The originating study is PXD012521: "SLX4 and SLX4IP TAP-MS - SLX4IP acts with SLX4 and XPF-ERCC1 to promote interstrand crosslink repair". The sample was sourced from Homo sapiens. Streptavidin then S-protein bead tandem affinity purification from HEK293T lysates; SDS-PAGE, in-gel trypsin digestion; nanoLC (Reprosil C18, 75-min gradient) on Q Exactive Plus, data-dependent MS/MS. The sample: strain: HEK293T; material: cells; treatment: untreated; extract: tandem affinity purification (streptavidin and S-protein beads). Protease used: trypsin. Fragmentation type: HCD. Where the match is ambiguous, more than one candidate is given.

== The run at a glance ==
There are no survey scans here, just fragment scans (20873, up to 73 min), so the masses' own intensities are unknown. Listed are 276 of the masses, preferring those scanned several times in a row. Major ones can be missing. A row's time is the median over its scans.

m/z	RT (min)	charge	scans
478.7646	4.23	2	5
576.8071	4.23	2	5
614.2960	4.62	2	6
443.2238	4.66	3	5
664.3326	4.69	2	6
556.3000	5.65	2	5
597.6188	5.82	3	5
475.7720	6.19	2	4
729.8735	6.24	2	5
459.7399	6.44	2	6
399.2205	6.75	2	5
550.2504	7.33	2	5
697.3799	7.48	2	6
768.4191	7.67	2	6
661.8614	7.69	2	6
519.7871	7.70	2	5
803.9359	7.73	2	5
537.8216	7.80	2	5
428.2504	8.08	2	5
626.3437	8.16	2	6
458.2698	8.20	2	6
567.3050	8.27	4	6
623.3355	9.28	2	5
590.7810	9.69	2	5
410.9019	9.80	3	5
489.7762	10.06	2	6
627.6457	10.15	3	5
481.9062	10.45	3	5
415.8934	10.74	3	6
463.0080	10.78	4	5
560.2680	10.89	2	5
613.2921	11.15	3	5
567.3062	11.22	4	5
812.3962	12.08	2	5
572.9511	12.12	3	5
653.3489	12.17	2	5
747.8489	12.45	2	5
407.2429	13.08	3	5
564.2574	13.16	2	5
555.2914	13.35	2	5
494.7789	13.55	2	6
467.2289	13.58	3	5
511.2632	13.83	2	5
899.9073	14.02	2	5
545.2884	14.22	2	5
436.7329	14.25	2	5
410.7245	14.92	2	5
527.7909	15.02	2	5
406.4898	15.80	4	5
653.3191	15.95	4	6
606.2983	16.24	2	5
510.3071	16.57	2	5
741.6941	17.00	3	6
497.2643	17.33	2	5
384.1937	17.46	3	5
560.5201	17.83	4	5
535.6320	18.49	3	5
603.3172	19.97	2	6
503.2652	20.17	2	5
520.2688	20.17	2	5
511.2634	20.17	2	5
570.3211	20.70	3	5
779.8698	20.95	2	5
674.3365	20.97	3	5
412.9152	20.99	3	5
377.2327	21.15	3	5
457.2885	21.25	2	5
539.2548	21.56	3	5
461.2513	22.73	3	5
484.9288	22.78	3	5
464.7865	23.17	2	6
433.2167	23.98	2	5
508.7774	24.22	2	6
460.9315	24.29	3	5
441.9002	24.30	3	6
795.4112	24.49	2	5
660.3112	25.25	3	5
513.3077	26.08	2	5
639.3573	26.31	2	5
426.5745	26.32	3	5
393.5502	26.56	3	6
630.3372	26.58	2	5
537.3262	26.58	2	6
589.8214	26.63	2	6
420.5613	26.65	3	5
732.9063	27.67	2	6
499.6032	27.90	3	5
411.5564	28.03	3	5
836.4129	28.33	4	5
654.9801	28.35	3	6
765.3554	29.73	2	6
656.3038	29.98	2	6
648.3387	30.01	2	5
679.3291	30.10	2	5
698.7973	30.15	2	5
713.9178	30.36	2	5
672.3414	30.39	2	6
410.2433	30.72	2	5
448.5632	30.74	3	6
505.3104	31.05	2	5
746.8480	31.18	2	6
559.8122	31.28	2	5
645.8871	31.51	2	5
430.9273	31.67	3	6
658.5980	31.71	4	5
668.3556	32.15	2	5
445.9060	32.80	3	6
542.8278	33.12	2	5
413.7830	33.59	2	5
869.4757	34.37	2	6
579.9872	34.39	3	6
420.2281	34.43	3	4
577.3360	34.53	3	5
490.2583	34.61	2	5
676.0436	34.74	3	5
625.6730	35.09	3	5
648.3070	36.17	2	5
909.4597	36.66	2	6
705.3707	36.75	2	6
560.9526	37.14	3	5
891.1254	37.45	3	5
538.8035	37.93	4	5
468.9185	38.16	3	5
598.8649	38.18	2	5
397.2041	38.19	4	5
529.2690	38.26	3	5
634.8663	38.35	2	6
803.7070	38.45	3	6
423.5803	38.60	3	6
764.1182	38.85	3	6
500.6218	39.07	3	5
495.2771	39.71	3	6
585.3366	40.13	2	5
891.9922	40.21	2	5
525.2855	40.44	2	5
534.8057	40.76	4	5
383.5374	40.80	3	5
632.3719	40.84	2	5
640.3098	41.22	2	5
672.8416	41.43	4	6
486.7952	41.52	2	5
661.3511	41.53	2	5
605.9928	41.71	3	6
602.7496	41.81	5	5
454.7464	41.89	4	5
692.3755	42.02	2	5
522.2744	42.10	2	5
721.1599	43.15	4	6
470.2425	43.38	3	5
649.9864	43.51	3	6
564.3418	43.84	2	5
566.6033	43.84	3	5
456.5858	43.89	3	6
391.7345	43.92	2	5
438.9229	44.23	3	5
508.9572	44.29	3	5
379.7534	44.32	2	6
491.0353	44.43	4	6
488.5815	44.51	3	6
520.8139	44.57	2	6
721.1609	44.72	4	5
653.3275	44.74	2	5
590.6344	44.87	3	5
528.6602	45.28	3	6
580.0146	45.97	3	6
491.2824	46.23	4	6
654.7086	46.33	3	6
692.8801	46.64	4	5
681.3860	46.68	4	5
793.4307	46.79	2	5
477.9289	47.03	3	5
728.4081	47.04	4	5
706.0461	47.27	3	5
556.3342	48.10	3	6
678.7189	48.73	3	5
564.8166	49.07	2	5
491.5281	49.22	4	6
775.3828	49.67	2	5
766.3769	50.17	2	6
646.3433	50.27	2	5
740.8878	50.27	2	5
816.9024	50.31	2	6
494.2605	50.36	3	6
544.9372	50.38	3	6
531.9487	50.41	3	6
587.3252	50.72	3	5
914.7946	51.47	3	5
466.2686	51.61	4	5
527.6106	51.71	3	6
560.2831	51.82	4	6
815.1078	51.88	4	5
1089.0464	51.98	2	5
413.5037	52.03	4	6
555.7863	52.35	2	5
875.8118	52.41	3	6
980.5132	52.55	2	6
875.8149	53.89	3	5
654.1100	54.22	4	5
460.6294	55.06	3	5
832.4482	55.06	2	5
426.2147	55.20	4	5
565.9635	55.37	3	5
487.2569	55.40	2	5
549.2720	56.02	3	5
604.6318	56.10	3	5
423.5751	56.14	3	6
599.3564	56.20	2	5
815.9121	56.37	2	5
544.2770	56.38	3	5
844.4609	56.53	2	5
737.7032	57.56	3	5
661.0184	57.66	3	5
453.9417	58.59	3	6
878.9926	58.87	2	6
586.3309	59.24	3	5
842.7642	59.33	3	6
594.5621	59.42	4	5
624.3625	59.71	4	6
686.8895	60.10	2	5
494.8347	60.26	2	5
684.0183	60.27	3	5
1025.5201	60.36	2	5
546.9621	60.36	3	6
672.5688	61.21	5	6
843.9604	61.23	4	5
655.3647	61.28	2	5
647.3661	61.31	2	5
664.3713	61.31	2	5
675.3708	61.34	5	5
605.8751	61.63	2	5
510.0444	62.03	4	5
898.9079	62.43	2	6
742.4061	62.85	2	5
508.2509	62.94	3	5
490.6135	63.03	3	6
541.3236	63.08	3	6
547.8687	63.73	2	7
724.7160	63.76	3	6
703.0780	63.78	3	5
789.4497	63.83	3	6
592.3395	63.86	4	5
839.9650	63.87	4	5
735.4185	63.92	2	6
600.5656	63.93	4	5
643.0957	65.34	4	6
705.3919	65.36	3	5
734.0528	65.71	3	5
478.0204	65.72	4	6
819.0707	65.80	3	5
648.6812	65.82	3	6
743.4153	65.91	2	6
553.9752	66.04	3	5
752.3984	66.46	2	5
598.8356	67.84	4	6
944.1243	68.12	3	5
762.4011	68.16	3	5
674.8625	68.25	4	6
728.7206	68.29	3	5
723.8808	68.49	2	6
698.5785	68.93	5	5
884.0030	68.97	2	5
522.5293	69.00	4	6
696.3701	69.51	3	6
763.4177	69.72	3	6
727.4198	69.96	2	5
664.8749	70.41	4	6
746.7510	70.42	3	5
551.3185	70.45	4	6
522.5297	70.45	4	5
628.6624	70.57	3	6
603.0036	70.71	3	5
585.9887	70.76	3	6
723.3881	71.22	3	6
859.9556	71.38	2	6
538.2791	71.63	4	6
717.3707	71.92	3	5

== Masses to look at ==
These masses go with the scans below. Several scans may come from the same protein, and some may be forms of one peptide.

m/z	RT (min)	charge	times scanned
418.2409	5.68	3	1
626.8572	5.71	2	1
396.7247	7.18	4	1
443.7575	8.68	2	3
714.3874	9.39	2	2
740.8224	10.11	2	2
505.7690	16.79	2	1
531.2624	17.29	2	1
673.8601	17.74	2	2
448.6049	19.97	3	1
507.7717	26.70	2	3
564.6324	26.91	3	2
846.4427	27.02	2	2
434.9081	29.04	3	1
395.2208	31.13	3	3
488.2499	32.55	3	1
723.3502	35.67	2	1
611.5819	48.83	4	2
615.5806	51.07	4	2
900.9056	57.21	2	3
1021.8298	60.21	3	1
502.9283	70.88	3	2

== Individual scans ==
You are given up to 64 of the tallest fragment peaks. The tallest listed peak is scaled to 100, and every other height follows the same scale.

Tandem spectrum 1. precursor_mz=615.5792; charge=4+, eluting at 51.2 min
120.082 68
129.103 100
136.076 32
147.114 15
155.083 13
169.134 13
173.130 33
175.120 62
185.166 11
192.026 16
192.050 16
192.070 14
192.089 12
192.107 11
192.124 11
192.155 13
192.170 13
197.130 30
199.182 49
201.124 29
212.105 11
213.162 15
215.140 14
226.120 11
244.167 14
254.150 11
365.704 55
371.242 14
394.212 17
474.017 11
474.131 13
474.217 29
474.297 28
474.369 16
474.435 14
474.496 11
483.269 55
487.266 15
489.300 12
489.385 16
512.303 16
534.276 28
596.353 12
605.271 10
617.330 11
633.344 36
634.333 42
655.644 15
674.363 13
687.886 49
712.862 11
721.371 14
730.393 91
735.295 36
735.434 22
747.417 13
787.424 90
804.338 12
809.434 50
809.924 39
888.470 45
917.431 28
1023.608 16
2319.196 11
Leading candidate: KGDSSAEELKLATQLTGPVM[Dioxidation]PVR, 0.40
Source protein: Large ribosomal subunit protein eL13 (RPL13, P26373), if the peptide is right
Fragment assignments: 175.120 = y1 +R, 371.242 = y3 +PV, 534.276 = y4 +M[Dioxidation], 633.344 = y5 +V, 730.393 = y6 +P, 365.704 = y6(2+), 787.424 = y7 +G, 394.212 = y7(2+), 888.470 = y8 +T, 804.338 = b8, 917.431 = b9 +L, 721.371 = b14-17(2+), 254.150 = int GPV

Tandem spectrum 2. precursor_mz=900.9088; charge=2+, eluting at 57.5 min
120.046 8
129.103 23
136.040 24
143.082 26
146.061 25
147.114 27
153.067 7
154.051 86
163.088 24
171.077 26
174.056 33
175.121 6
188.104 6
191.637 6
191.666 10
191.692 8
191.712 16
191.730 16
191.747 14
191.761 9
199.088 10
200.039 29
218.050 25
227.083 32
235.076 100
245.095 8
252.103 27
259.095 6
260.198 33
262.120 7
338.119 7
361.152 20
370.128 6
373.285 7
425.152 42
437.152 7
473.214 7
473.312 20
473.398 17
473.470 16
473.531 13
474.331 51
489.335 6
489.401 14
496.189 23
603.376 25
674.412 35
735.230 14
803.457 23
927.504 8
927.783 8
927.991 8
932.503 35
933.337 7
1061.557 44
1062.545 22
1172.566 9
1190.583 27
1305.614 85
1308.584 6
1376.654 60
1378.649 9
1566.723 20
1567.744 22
Leading candidate: unidentified

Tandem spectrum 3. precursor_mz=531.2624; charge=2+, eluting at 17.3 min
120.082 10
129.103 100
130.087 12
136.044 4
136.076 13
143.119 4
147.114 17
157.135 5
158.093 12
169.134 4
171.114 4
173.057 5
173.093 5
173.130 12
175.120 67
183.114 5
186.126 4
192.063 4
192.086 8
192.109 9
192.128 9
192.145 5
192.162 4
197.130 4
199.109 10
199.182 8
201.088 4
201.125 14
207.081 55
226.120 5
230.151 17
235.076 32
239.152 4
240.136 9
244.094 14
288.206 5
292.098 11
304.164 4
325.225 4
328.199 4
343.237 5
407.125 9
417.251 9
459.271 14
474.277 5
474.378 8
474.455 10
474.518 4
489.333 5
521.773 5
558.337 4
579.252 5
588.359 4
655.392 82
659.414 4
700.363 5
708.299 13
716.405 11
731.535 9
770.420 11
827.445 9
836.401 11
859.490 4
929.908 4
Leading candidate: M[Dioxidation]AGDPVANVR, 0.85
Source protein: Serine/threonine-protein phosphatase 2A 65 kDa regulatory subunit A alpha isoform (PPP2R1A, P30153)
Fragment assignments: 175.120 = y1 +R, 459.271 = y4 +ANV, 558.337 = y5 +V, 655.392 = y6 +P, 328.199 = y6(2+), 770.420 = y7 +D, 827.445 = y8 +G, 235.076 = b2 +M[Dioxidation]A, 292.098 = b3 +G, 407.125 = b4 +D, 158.093 = y1-17, 136.044 = a1, 207.081 = a2, 143.119 = int VA-28, 169.134 = int PV-28, 171.114 = int VA, 173.057 = int GD, 197.130 = int PV, 244.094 = int AGD

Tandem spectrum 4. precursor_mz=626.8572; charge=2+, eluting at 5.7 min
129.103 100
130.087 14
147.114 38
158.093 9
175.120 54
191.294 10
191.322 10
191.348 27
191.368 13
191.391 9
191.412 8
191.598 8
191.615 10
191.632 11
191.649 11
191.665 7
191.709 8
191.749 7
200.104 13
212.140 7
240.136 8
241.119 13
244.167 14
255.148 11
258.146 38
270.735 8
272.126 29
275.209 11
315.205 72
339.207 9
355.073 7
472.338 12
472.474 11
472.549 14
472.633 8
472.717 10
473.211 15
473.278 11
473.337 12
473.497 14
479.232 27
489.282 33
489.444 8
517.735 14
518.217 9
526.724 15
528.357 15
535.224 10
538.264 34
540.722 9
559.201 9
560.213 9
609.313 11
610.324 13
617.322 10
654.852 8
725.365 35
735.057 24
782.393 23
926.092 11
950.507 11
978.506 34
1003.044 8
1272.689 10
Leading candidate: RPLENDGPVKK, 0.99
Source protein: DNA mismatch repair protein Msh3 (MSH3, P20585)
Fragment assignments: 147.114 = y1 +K, 275.209 = y2 +K, 528.357 = y5 +GPV, 610.324 = b5, 725.365 = b6 +D, 782.393 = b7 +G, 978.506 = b9 +PV, 129.103 = y1-18, 130.087 = y1-17, 950.507 = a9

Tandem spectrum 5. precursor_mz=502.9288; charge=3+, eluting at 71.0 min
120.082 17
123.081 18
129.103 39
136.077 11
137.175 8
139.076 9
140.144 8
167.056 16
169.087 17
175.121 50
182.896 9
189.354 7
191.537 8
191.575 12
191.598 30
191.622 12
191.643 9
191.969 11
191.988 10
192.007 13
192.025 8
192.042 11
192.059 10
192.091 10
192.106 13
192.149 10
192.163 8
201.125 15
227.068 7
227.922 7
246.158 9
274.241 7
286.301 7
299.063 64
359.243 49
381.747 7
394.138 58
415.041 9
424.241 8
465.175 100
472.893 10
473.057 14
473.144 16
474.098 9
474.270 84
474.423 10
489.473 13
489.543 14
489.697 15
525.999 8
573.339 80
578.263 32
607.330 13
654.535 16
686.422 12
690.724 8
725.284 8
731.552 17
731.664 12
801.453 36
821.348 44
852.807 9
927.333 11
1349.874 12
Leading candidate: unassigned

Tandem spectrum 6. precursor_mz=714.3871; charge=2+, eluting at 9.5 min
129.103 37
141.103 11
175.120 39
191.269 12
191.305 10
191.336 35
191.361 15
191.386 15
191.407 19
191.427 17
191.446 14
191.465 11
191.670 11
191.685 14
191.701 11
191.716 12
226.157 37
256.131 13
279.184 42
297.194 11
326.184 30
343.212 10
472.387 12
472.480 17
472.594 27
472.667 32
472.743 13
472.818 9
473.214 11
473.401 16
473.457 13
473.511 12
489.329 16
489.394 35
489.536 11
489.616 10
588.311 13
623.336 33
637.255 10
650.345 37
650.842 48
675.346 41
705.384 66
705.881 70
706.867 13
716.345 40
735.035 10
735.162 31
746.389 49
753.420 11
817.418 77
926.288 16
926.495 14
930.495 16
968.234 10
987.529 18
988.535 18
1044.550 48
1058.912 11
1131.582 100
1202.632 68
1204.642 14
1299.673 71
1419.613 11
Leading candidate: KPASGGLAASSSAPAR, 0.99
Source protein: DNA mismatch repair protein Msh3 (MSH3, P20585)
Fragment assignments: 175.120 = y1 +R, 343.212 = y3 +PA, 588.311 = y6 +SSA, 675.346 = y7 +S, 746.389 = y8 +A, 817.418 = y9 +A, 987.529 = y11 +GL, 1044.550 = y12 +G, 1131.582 = y13 +S, 1202.632 = y14 +A, 1299.673 = y15 +P, 650.345 = y15(2+), 226.157 = b2 +KP, 297.194 = b3 +A, 326.184 = y3-17, 279.184 = b3-18, 705.384 = precursor-18(2+), 705.881 = precursor-17(2+), 256.131 = int PAS, 650.842 = y15(2+) 13C, 988.535 = y11 13C

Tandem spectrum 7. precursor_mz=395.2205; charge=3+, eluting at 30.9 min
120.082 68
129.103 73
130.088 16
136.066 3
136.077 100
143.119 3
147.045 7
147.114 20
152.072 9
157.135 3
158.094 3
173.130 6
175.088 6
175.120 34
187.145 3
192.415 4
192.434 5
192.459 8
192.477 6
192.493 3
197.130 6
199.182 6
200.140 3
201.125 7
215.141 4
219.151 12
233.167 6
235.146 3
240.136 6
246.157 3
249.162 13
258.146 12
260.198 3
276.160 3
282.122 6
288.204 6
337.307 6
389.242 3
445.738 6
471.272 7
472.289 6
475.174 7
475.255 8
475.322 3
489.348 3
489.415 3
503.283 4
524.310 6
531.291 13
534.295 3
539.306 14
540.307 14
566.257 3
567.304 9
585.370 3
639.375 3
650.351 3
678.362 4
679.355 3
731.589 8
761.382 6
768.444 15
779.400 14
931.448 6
Leading candidate: YLKEFNLEK, 0.99
Source protein: DNA mismatch repair protein Msh3 (MSH3, P20585)
Fragment assignments: 147.114 = y1 +K, 276.160 = y2 +E, 389.242 = y3 +L, 503.283 = y4 +N, 650.351 = y5 +F, 779.400 = y6 +E, 534.295 = b4, 129.103 = y1-18, 130.088 = y1-17, 258.146 = y2-18, 761.382 = y6-18, 445.738 = b7-18(2+), 249.162 = a2, 120.082 = imm F, 136.077 = imm Y

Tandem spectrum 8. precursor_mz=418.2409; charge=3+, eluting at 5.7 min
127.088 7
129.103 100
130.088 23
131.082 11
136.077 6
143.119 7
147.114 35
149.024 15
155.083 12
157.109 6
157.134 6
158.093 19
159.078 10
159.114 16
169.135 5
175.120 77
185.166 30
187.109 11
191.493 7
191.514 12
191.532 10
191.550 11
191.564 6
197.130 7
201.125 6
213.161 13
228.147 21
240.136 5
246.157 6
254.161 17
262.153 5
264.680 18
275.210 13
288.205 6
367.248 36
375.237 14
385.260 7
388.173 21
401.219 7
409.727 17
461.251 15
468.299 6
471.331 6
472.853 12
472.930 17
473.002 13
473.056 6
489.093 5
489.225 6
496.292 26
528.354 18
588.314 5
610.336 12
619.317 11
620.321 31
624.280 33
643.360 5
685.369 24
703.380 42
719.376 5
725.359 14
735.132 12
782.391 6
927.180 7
The same neutral mass as scan 4, at another charge and at about the same time. Recurring here: that scan's b5, b6, b7, y1, y2 and y5.
Leading candidate: RPLENDGPVKK, 0.99
Source protein: DNA mismatch repair protein Msh3 (MSH3, P20585)
Fragment assignments: 147.114 = y1 +K, 275.210 = y2 +K, 471.331 = y4 +PV, 528.354 = y5 +G, 264.680 = y5(2+), 254.161 = b2 +RP, 367.248 = b3 +L, 496.292 = b4 +E, 610.336 = b5 +N, 725.359 = b6 +D, 782.391 = b7 +G, 129.103 = y1-18, 130.088 = y1-17, 175.120 = b3-18(2+), 240.136 = b4-17(2+), 468.299 = a4

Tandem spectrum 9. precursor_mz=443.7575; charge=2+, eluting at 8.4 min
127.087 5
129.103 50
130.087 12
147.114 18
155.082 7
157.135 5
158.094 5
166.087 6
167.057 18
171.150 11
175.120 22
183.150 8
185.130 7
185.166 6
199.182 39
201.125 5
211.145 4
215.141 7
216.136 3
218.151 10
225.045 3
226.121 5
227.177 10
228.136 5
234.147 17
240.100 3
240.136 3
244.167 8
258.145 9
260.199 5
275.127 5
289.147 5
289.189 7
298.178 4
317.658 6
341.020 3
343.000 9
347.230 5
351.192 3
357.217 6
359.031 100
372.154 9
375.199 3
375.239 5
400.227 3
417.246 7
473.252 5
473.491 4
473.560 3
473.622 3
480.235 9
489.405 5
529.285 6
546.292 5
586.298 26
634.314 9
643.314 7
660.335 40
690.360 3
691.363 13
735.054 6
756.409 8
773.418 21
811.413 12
Leading candidate: ILNEQAAK, 0.99
Source protein: DNA mismatch repair protein Msh3 (MSH3, P20585)
Fragment assignments: 147.114 = y1 +K, 218.151 = y2 +A, 289.189 = y3 +A, 417.246 = y4 +Q, 546.292 = y5 +E, 660.335 = y6 +N, 773.418 = y7 +L, 227.177 = b2 +IL, 129.103 = y1-18, 130.087 = y1-17, 201.125 = y2-17, 643.314 = y6-17, 199.182 = a2, 372.154 = int NEQ

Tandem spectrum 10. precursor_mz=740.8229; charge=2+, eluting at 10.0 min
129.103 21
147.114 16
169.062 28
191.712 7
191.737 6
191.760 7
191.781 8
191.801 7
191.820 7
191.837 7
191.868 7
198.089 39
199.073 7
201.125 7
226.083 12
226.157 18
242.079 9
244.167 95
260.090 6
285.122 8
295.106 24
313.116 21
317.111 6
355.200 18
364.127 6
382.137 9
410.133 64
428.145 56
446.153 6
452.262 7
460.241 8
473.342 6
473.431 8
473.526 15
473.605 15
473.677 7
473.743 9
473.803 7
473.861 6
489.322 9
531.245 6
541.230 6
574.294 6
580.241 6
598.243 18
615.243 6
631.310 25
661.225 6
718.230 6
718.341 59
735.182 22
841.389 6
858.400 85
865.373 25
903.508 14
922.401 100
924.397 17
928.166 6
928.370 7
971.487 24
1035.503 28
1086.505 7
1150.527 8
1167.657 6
Leading candidate: EGGSDLGM[Oxidation]SGNSEPK, 0.99
Source protein: DNA mismatch repair protein Msh3 (MSH3, P20585)
Fragment assignments: 147.114 = y1 +K, 244.167 = y2 +P, 460.241 = y4 +SE, 574.294 = y5 +N, 631.310 = y6 +G, 718.341 = y7 +S, 865.373 = y8 +M[Oxidation], 922.401 = y9 +G, 1035.503 = y10 +L, 1150.527 = y11 +D, 446.153 = b5, 129.103 = y1-18, 226.157 = y2-18, 355.200 = y3-18, 858.400 = y9-64, 971.487 = y10-64, 169.062 = b2-18, 226.083 = b3-18, 313.116 = b4-18, 428.145 = b5-18, 541.230 = b6-18, 598.243 = b7-18, 242.079 = int GSD-18, 260.090 = int GSD, 317.111 = int GGSD

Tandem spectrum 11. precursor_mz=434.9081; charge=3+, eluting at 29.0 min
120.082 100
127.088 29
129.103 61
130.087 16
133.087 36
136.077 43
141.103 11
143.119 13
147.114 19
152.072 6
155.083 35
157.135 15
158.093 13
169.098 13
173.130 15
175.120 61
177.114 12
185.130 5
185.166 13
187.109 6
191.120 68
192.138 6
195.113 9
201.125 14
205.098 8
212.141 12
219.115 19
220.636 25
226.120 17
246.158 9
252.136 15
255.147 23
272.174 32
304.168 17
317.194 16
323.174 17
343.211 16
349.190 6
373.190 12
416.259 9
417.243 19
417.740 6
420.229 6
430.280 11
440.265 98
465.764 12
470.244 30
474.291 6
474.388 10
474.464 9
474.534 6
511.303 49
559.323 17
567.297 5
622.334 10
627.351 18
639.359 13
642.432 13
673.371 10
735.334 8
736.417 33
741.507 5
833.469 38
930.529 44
Leading candidate: QPFPRDVGKMK, 0.50 / GKDPAPAQPPPAR isolated at M+1, 0.10
The evidence is split between these peptides.
Source protein: Isoform 3 of Cadherin-13 (CDH13, P55290-3), if the peptide is right
Fragment assignments (top candidate): 147.114 = y1 +K, 833.469 = y7, 417.243 = y7(2+), 930.529 = y8 +P, 465.764 = y8(2+), 226.120 = b2 +QP, 373.190 = b3 +F, 470.244 = b4 +P, 129.103 = y1-18, 130.087 = y1-17, 195.113 = y3-17(2+), 120.082 = imm F

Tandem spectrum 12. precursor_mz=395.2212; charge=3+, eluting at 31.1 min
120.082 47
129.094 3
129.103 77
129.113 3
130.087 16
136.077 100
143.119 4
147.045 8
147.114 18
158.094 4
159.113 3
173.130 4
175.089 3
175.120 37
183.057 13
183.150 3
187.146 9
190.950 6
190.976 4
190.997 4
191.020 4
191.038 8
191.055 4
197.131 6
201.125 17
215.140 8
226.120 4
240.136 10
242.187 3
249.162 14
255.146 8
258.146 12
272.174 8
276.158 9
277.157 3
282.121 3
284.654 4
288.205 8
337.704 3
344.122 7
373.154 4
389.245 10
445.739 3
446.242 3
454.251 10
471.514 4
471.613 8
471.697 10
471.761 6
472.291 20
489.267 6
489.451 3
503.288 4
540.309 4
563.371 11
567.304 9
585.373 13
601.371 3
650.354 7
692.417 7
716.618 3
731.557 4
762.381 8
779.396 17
The same precursor as scan 7 and at about the same time. Recurring here: scan 7's y1, y2, y3, y4, y5 and y6.
Leading candidate: YLKEFNLEK, 0.99
Source protein: DNA mismatch repair protein Msh3 (MSH3, P20585)
Fragment assignments: 147.114 = y1 +K, 276.158 = y2 +E, 389.245 = y3 +L, 503.288 = y4 +N, 650.354 = y5 +F, 779.396 = y6 +E, 454.251 = y7(2+) +K, 277.157 = b2 +YL, 129.103 = y1-18, 130.087 = y1-17, 258.146 = y2-18, 762.381 = y6-17, 445.739 = b7-18(2+), 446.242 = b7-17(2+), 249.162 = a2, 242.187 = int LK, 120.082 = imm F, 136.077 = imm Y

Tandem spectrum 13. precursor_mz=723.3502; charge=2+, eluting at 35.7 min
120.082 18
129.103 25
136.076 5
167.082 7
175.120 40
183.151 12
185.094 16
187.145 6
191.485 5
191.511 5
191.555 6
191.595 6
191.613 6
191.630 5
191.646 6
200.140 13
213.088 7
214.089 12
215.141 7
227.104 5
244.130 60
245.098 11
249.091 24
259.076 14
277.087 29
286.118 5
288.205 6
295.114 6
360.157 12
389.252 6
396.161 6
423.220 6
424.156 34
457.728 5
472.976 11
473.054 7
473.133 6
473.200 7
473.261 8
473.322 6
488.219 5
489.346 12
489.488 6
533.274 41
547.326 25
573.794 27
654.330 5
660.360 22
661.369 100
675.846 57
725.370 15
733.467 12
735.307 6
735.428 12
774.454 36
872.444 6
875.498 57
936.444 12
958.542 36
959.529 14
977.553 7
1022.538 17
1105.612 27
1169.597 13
Leading candidate: M[Oxidation]EFM[Oxidation]TINGTTLR, 0.99
Source protein: DNA mismatch repair protein Msh3 (MSH3, P20585)
Fragment assignments: 175.120 = y1 +R, 288.205 = y2 +L, 389.252 = y3 +T, 547.326 = y5 +GT, 661.369 = y6 +N, 774.454 = y7 +I, 875.498 = y8 +T, 1022.538 = y9 +M[Oxidation], 1169.597 = y10 +F, 277.087 = b2 +M[Oxidation]E, 424.156 = b3 +F, 958.542 = y9-64, 1105.612 = y10-64, 213.088 = b2-64, 259.076 = b2-18, 360.157 = b3-64, 249.091 = a2, 396.161 = a3, 187.145 = int TI-28, 215.141 = int TI, 295.114 = int FM[Oxidation], 120.082 = imm F

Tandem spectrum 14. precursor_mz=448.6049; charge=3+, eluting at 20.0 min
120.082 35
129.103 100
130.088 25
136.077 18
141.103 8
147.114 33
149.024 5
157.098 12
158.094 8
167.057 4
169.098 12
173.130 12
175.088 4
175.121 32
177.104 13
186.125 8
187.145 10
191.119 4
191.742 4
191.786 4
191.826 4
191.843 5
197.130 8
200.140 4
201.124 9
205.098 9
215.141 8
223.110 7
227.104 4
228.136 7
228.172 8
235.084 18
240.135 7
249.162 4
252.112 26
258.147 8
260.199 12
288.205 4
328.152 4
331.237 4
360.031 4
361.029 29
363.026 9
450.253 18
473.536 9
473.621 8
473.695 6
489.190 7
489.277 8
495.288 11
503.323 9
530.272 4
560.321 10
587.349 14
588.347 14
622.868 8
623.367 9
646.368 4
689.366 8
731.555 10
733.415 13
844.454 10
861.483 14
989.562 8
Leading candidate: VGVVKQTETAALK, 0.99
Source protein: DNA mismatch repair protein Msh3 (MSH3, P20585)
Fragment assignments: 147.114 = y1 +K, 260.199 = y2 +L, 331.237 = y3 +A, 503.323 = y5 +TA, 733.415 = y7 +TE, 861.483 = y8 +Q, 989.562 = y9 +K, 495.288 = y9(2+), 622.868 = y12(2+) +GVV, 157.098 = b2 +VG, 130.088 = y1-17, 844.454 = y8-17, 129.103 = a2, 228.172 = a3, 623.367 = y12(2+) 13C

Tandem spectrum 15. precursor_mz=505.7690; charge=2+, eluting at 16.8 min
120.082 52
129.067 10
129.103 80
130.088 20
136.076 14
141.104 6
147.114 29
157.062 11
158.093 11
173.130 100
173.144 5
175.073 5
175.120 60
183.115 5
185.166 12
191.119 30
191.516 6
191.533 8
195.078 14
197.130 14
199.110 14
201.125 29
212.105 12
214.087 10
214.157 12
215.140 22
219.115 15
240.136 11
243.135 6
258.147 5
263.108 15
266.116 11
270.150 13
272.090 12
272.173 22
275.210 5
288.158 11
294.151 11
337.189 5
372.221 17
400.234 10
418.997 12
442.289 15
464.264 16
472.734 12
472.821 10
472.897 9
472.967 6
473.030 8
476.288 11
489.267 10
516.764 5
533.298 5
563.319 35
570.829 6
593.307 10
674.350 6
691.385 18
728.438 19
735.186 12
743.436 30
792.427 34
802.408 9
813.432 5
Leading candidate: AFTQSSTLR, 0.99
Source protein: Zinc finger protein 574 (ZNF574, Q6ZN55)
Fragment assignments: 175.120 = y1 +R, 476.288 = y4 +STL, 563.319 = y5 +S, 691.385 = y6 +Q, 792.427 = y7 +T, 219.115 = b2 +AF, 158.093 = y1-17, 674.350 = y6-17, 337.189 = y6-18(2+), 191.119 = a2, 120.082 = imm F

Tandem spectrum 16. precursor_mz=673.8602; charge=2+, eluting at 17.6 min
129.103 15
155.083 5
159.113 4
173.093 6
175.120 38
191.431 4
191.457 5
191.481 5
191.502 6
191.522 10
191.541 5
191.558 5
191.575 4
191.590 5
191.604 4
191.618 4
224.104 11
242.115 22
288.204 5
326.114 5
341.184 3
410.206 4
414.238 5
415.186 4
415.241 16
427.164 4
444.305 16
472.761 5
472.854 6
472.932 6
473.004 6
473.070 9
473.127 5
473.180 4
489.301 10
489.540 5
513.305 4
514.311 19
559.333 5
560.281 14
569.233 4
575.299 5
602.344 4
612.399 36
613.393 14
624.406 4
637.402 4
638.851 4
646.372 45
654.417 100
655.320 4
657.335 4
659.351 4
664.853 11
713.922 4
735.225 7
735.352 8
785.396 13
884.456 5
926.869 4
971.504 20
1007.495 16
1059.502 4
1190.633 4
Leading candidate: ATSVSVQDDRIR, 0.90
Source protein: DNA mismatch repair protein Msh3 (MSH3, P20585)
Fragment assignments: 175.120 = y1 +R, 288.204 = y2 +I, 444.305 = y3 +R, 559.333 = y4 +D, 173.093 = b2 +AT, 1059.502 = b10, 657.335 = y5-17, 785.396 = y6-17, 884.456 = y7-17, 971.504 = y8-17, 155.083 = b2-18, 242.115 = b3-18, 341.184 = b4-18, 664.853 = precursor-18(2+), 414.238 = int VSVQ

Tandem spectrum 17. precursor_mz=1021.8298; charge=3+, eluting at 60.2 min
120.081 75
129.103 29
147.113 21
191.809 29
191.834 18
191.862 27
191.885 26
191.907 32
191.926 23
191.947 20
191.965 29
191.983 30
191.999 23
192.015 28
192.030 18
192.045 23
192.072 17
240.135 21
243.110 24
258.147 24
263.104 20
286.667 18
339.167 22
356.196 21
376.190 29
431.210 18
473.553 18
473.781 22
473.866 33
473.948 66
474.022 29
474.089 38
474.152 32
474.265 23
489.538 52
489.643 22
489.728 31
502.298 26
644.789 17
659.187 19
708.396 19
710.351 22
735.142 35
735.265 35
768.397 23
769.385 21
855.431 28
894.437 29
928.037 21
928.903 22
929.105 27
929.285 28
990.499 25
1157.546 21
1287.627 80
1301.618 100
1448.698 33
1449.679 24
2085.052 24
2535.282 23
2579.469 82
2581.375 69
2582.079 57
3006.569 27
Leading candidate: [Gln->pyro-Glu]-QINQKDTTLFDLSQFGSSNTSHENLQK, 0.90
Source protein: DNA mismatch repair protein Msh3 (MSH3, P20585)
Fragment assignments: 147.113 = y1 +K, 502.298 = y4 +NLQ, 768.397 = y6 +HE, 855.431 = y7 +S, 1157.546 = y10 +SNT, 1301.618 = y12 +GS, 1448.698 = y13 +F, 339.167 = b3 +[Gln->pyro-Glu]-QIN, 710.351 = b6 +QKD, 1287.627 = b11, 129.103 = y1-18, 258.147 = y2-17, 376.190 = y6-17(2+), 894.437 = b8-18, 356.196 = int INQ, 120.081 = imm F

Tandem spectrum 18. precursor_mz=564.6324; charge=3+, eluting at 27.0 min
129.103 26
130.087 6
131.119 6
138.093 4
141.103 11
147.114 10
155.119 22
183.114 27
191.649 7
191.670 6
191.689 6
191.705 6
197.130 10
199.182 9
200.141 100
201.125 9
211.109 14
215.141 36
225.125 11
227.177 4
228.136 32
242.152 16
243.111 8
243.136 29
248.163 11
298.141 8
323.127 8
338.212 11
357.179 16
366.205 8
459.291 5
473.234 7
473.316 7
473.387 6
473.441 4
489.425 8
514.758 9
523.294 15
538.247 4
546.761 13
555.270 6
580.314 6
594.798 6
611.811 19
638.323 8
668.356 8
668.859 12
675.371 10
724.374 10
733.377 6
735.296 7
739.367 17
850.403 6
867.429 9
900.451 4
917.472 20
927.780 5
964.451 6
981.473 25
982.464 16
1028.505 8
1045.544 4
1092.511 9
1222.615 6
Leading candidate: NLEILQNQTDM[Oxidation]KTK, 0.99
Source protein: DNA mismatch repair protein Msh3 (MSH3, P20585)
Fragment assignments: 147.114 = y1 +K, 248.163 = y2 +T, 523.294 = y4 +M[Oxidation]K, 638.323 = y5 +D, 739.367 = y6 +T, 867.429 = y7 +Q, 981.473 = y8 +N, 555.270 = y9(2+) +Q, 1222.615 = y10 +L, 611.811 = y10(2+), 668.356 = y11(2+) +I, 228.136 = b2 +NL, 357.179 = b3 +E, 129.103 = y1-18, 130.087 = y1-17, 675.371 = y6-64, 850.403 = y7-17, 917.472 = y8-64, 964.451 = y8-17, 1092.511 = y9-17, 546.761 = y9-17(2+), 211.109 = b2-17, 200.141 = a2, 199.182 = int IL-28, 215.141 = int LE-28, 225.125 = int LE-18, 227.177 = int IL, 242.152 = int LQ, 243.111 = int QN, 243.136 = int LE, 668.859 = y11(2+) 13C

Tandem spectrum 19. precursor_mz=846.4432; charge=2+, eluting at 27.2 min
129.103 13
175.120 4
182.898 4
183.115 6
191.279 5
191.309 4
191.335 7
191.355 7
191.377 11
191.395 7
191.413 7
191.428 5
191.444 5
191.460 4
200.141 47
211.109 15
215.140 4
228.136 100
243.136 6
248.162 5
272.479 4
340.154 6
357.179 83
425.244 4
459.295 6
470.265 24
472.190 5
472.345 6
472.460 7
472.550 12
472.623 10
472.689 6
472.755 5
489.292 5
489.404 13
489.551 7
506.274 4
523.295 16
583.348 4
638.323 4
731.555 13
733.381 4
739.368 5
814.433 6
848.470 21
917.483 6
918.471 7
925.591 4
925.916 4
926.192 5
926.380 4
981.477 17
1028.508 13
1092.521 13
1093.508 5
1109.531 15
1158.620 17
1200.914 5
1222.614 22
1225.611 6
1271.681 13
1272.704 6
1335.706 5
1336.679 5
Same neutral mass as scan 18, at another charge and at about the same time. Shared peaks include scan 18's b2, b3, y2, y4, y5, y6, y8 and y10.
Leading candidate: NLEILQNQTDM[Oxidation]KTK, 0.99
Source protein: DNA mismatch repair protein Msh3 (MSH3, P20585)
Fragment assignments: 248.162 = y2 +TK, 523.295 = y4 +M[Oxidation]K, 638.323 = y5 +D, 739.368 = y6 +T, 981.477 = y8 +NQ, 1109.531 = y9 +Q, 1222.614 = y10 +L, 1335.706 = y11 +I, 228.136 = b2 +NL, 357.179 = b3 +E, 470.265 = b4 +I, 583.348 = b5 +L, 129.103 = y1-18, 459.295 = y4-64, 506.274 = y4-17, 1158.620 = y10-64, 211.109 = b2-17, 340.154 = b3-17, 200.141 = a2, 215.140 = int LE-28, 243.136 = int LE

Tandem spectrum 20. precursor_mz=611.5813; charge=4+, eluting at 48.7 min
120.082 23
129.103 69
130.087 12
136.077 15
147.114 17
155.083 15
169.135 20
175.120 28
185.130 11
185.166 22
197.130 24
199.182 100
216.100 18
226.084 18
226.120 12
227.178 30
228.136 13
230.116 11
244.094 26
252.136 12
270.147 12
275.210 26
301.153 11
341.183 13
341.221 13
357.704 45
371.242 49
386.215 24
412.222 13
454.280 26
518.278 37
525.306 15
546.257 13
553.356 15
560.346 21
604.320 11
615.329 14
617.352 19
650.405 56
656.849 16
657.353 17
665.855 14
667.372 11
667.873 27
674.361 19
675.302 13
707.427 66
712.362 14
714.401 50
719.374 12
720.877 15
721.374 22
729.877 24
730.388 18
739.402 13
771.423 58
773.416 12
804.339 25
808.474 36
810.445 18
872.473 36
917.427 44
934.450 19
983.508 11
Leading candidate: KGDSSAEELKLATQLTGPVM[Oxidation]PVR, 0.99
Source protein: Large ribosomal subunit protein eL13 (RPL13, P26373)
Fragment assignments: 175.120 = y1 +R, 371.242 = y3 +PV, 518.278 = y4 +M[Oxidation], 617.352 = y5 +V, 714.401 = y6 +P, 357.704 = y6(2+), 771.423 = y7 +G, 386.215 = y7(2+), 872.473 = y8 +T, 301.153 = b3 +KGD, 546.257 = b6 +SSA, 675.302 = b7 +E, 804.339 = b8 +E, 917.427 = b9 +L, 615.329 = b12(2+) +KLA, 665.855 = b13(2+) +T, 729.877 = b14(2+) +Q, 454.280 = y4-64, 650.405 = y6-64, 707.427 = y7-64, 808.474 = y8-64, 656.849 = b13-18(2+), 720.877 = b14-18(2+), 721.374 = b14-17(2+), 657.353 = b13-18(2+) 13C

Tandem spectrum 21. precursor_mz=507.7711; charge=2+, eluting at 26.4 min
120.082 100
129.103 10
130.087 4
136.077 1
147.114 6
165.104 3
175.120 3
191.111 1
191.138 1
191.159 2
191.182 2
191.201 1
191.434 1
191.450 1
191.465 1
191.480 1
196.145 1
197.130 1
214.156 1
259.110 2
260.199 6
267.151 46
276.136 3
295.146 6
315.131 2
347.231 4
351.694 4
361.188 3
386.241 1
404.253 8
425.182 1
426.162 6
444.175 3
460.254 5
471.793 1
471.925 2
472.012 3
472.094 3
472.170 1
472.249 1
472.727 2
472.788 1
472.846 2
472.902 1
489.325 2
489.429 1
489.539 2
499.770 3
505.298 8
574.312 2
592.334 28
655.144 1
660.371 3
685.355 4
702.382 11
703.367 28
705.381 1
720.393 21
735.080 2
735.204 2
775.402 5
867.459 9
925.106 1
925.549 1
Leading candidate: FFQSTGSLK, 0.99
Source protein: DNA mismatch repair protein Msh3 (MSH3, P20585)
Fragment assignments: 147.114 = y1 +K, 260.199 = y2 +L, 347.231 = y3 +S, 404.253 = y4 +G, 505.298 = y5 +T, 592.334 = y6 +S, 720.393 = y7 +Q, 867.459 = y8 +F, 295.146 = b2 +FF, 129.103 = y1-18, 130.087 = y1-17, 386.241 = y4-18, 702.382 = y7-18, 703.367 = y7-17, 351.694 = y7-18(2+), 267.151 = a2, 276.136 = int FQ, 120.082 = imm F

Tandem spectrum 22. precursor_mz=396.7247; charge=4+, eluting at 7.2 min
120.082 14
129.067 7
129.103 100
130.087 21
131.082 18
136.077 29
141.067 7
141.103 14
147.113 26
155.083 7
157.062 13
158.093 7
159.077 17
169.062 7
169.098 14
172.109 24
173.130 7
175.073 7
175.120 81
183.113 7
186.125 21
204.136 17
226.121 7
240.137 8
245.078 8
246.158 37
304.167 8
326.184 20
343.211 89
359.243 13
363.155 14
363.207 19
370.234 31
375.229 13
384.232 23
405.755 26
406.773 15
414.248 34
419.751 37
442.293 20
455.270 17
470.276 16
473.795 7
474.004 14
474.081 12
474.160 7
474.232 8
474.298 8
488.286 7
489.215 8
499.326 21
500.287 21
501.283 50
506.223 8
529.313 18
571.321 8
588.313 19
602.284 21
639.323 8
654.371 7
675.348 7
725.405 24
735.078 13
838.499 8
Against scan 6, this peptide measures about 156.11 Da heavier. Shared peaks include that scan's y1, y3, y6 and y7.
Leading candidate: RKPASGGLAASSSAPAR, 0.98
Source protein: DNA mismatch repair protein Msh3 (MSH3, P20585)
Fragment assignments: 175.120 = y1 +R, 246.158 = y2 +A, 343.211 = y3 +P, 172.109 = y3(2+), 414.248 = y4 +A, 501.283 = y5 +S, 588.313 = y6 +S, 675.348 = y7 +S, 654.371 = b7, 384.232 = b8(2+) +L, 838.499 = b9 +A, 419.751 = b9(2+), 455.270 = b10(2+) +A, 158.093 = y1-17, 326.184 = y3-17, 375.229 = b8-18(2+), 240.137 = int APA

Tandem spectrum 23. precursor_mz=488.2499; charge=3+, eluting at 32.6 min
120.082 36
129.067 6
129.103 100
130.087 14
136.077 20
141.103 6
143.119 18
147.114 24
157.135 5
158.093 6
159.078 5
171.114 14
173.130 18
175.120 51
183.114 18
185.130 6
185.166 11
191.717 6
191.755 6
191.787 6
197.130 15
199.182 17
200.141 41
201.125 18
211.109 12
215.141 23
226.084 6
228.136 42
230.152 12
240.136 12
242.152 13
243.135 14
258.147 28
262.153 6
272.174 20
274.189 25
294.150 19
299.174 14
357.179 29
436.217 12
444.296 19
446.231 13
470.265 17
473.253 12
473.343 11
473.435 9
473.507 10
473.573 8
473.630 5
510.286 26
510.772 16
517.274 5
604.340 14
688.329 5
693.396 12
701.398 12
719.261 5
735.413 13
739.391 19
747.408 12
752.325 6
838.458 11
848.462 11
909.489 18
Against scan 19, the neutral mass is about 229.14 Da lighter. The peaks in common include that scan's b2, b3 and b4. Moved by the same mass: that scan's y4 to 294.150 (y2 here), y8 to 752.325 (y6 here).
Leading candidate: NLEILQNQTDM[Oxidation]K, 0.99
Source protein: DNA mismatch repair protein Msh3 (MSH3, P20585)
Fragment assignments: 147.114 = y1 +K, 294.150 = y2 +M[Oxidation], 752.325 = y6, 228.136 = b2 +NL, 357.179 = b3 +E, 470.265 = b4 +I, 129.103 = y1-18, 130.087 = y1-17, 230.152 = y2-64, 688.329 = y6-64, 211.109 = b2-17, 693.396 = b6-18, 200.141 = a2
Likely interfering peptide: SGLAVQAVTQHTPR (3+, m/z 488.94): 175.120 = y1, 258.147 = b3, 272.174 = y2, 510.286 = y4, 739.391 = y6, 838.458 = y7

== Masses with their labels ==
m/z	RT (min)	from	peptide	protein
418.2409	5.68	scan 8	RPLENDGPVKK	MSH3
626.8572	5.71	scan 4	RPLENDGPVKK	MSH3
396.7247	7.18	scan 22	RKPASGGLAASSSAPAR	MSH3
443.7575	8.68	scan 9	ILNEQAAK	MSH3
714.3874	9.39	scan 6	KPASGGLAASSSAPAR	MSH3
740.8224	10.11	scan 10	EGGSDLGM[Oxidation]SGNSEPK	MSH3
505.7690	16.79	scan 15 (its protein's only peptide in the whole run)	AFTQSSTLR	ZNF574 (rests on one peptide)
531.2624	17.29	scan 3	M[Dioxidation]AGDPVANVR	PPP2R1A
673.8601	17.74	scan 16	ATSVSVQDDRIR	MSH3
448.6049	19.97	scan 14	VGVVKQTETAALK	MSH3
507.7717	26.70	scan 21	FFQSTGSLK	MSH3
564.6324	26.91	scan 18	NLEILQNQTDM[Oxidation]KTK	MSH3
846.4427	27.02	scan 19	NLEILQNQTDM[Oxidation]KTK	MSH3
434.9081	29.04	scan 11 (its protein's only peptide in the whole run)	QPFPRDVGKMK (uncertain)	CDH13, if the peptide is right (rests on one peptide)
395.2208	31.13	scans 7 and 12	YLKEFNLEK	MSH3
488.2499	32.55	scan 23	NLEILQNQTDM[Oxidation]K	MSH3
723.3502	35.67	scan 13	M[Oxidation]EFM[Oxidation]TINGTTLR	MSH3
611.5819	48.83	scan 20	KGDSSAEELKLATQLTGPVM[Oxidation]PVR	RPL13
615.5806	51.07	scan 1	KGDSSAEELKLATQLTGPVM[Dioxidation]PVR (only a guess)	RPL13, if the peptide is right
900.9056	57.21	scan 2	unassigned	-
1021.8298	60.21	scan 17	[Gln->pyro-Glu]-QINQKDTTLFDLSQFGSSNTSHENLQK	MSH3
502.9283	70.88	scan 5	unassigned	-

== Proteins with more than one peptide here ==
- Scans 4, 6, 7, 8, 9, 10, 12, 13, 14, 16, 17, 18, 19, 21, 22 and 23: 13 peptides of DNA mismatch repair protein Msh3 (MSH3, P20585). These scans cover residues 4-20, 27-35, 89-99, 108-122, 189-215, 304-316, 443-454, 509-517, 532-557 and 688-695 of its 1137 residues.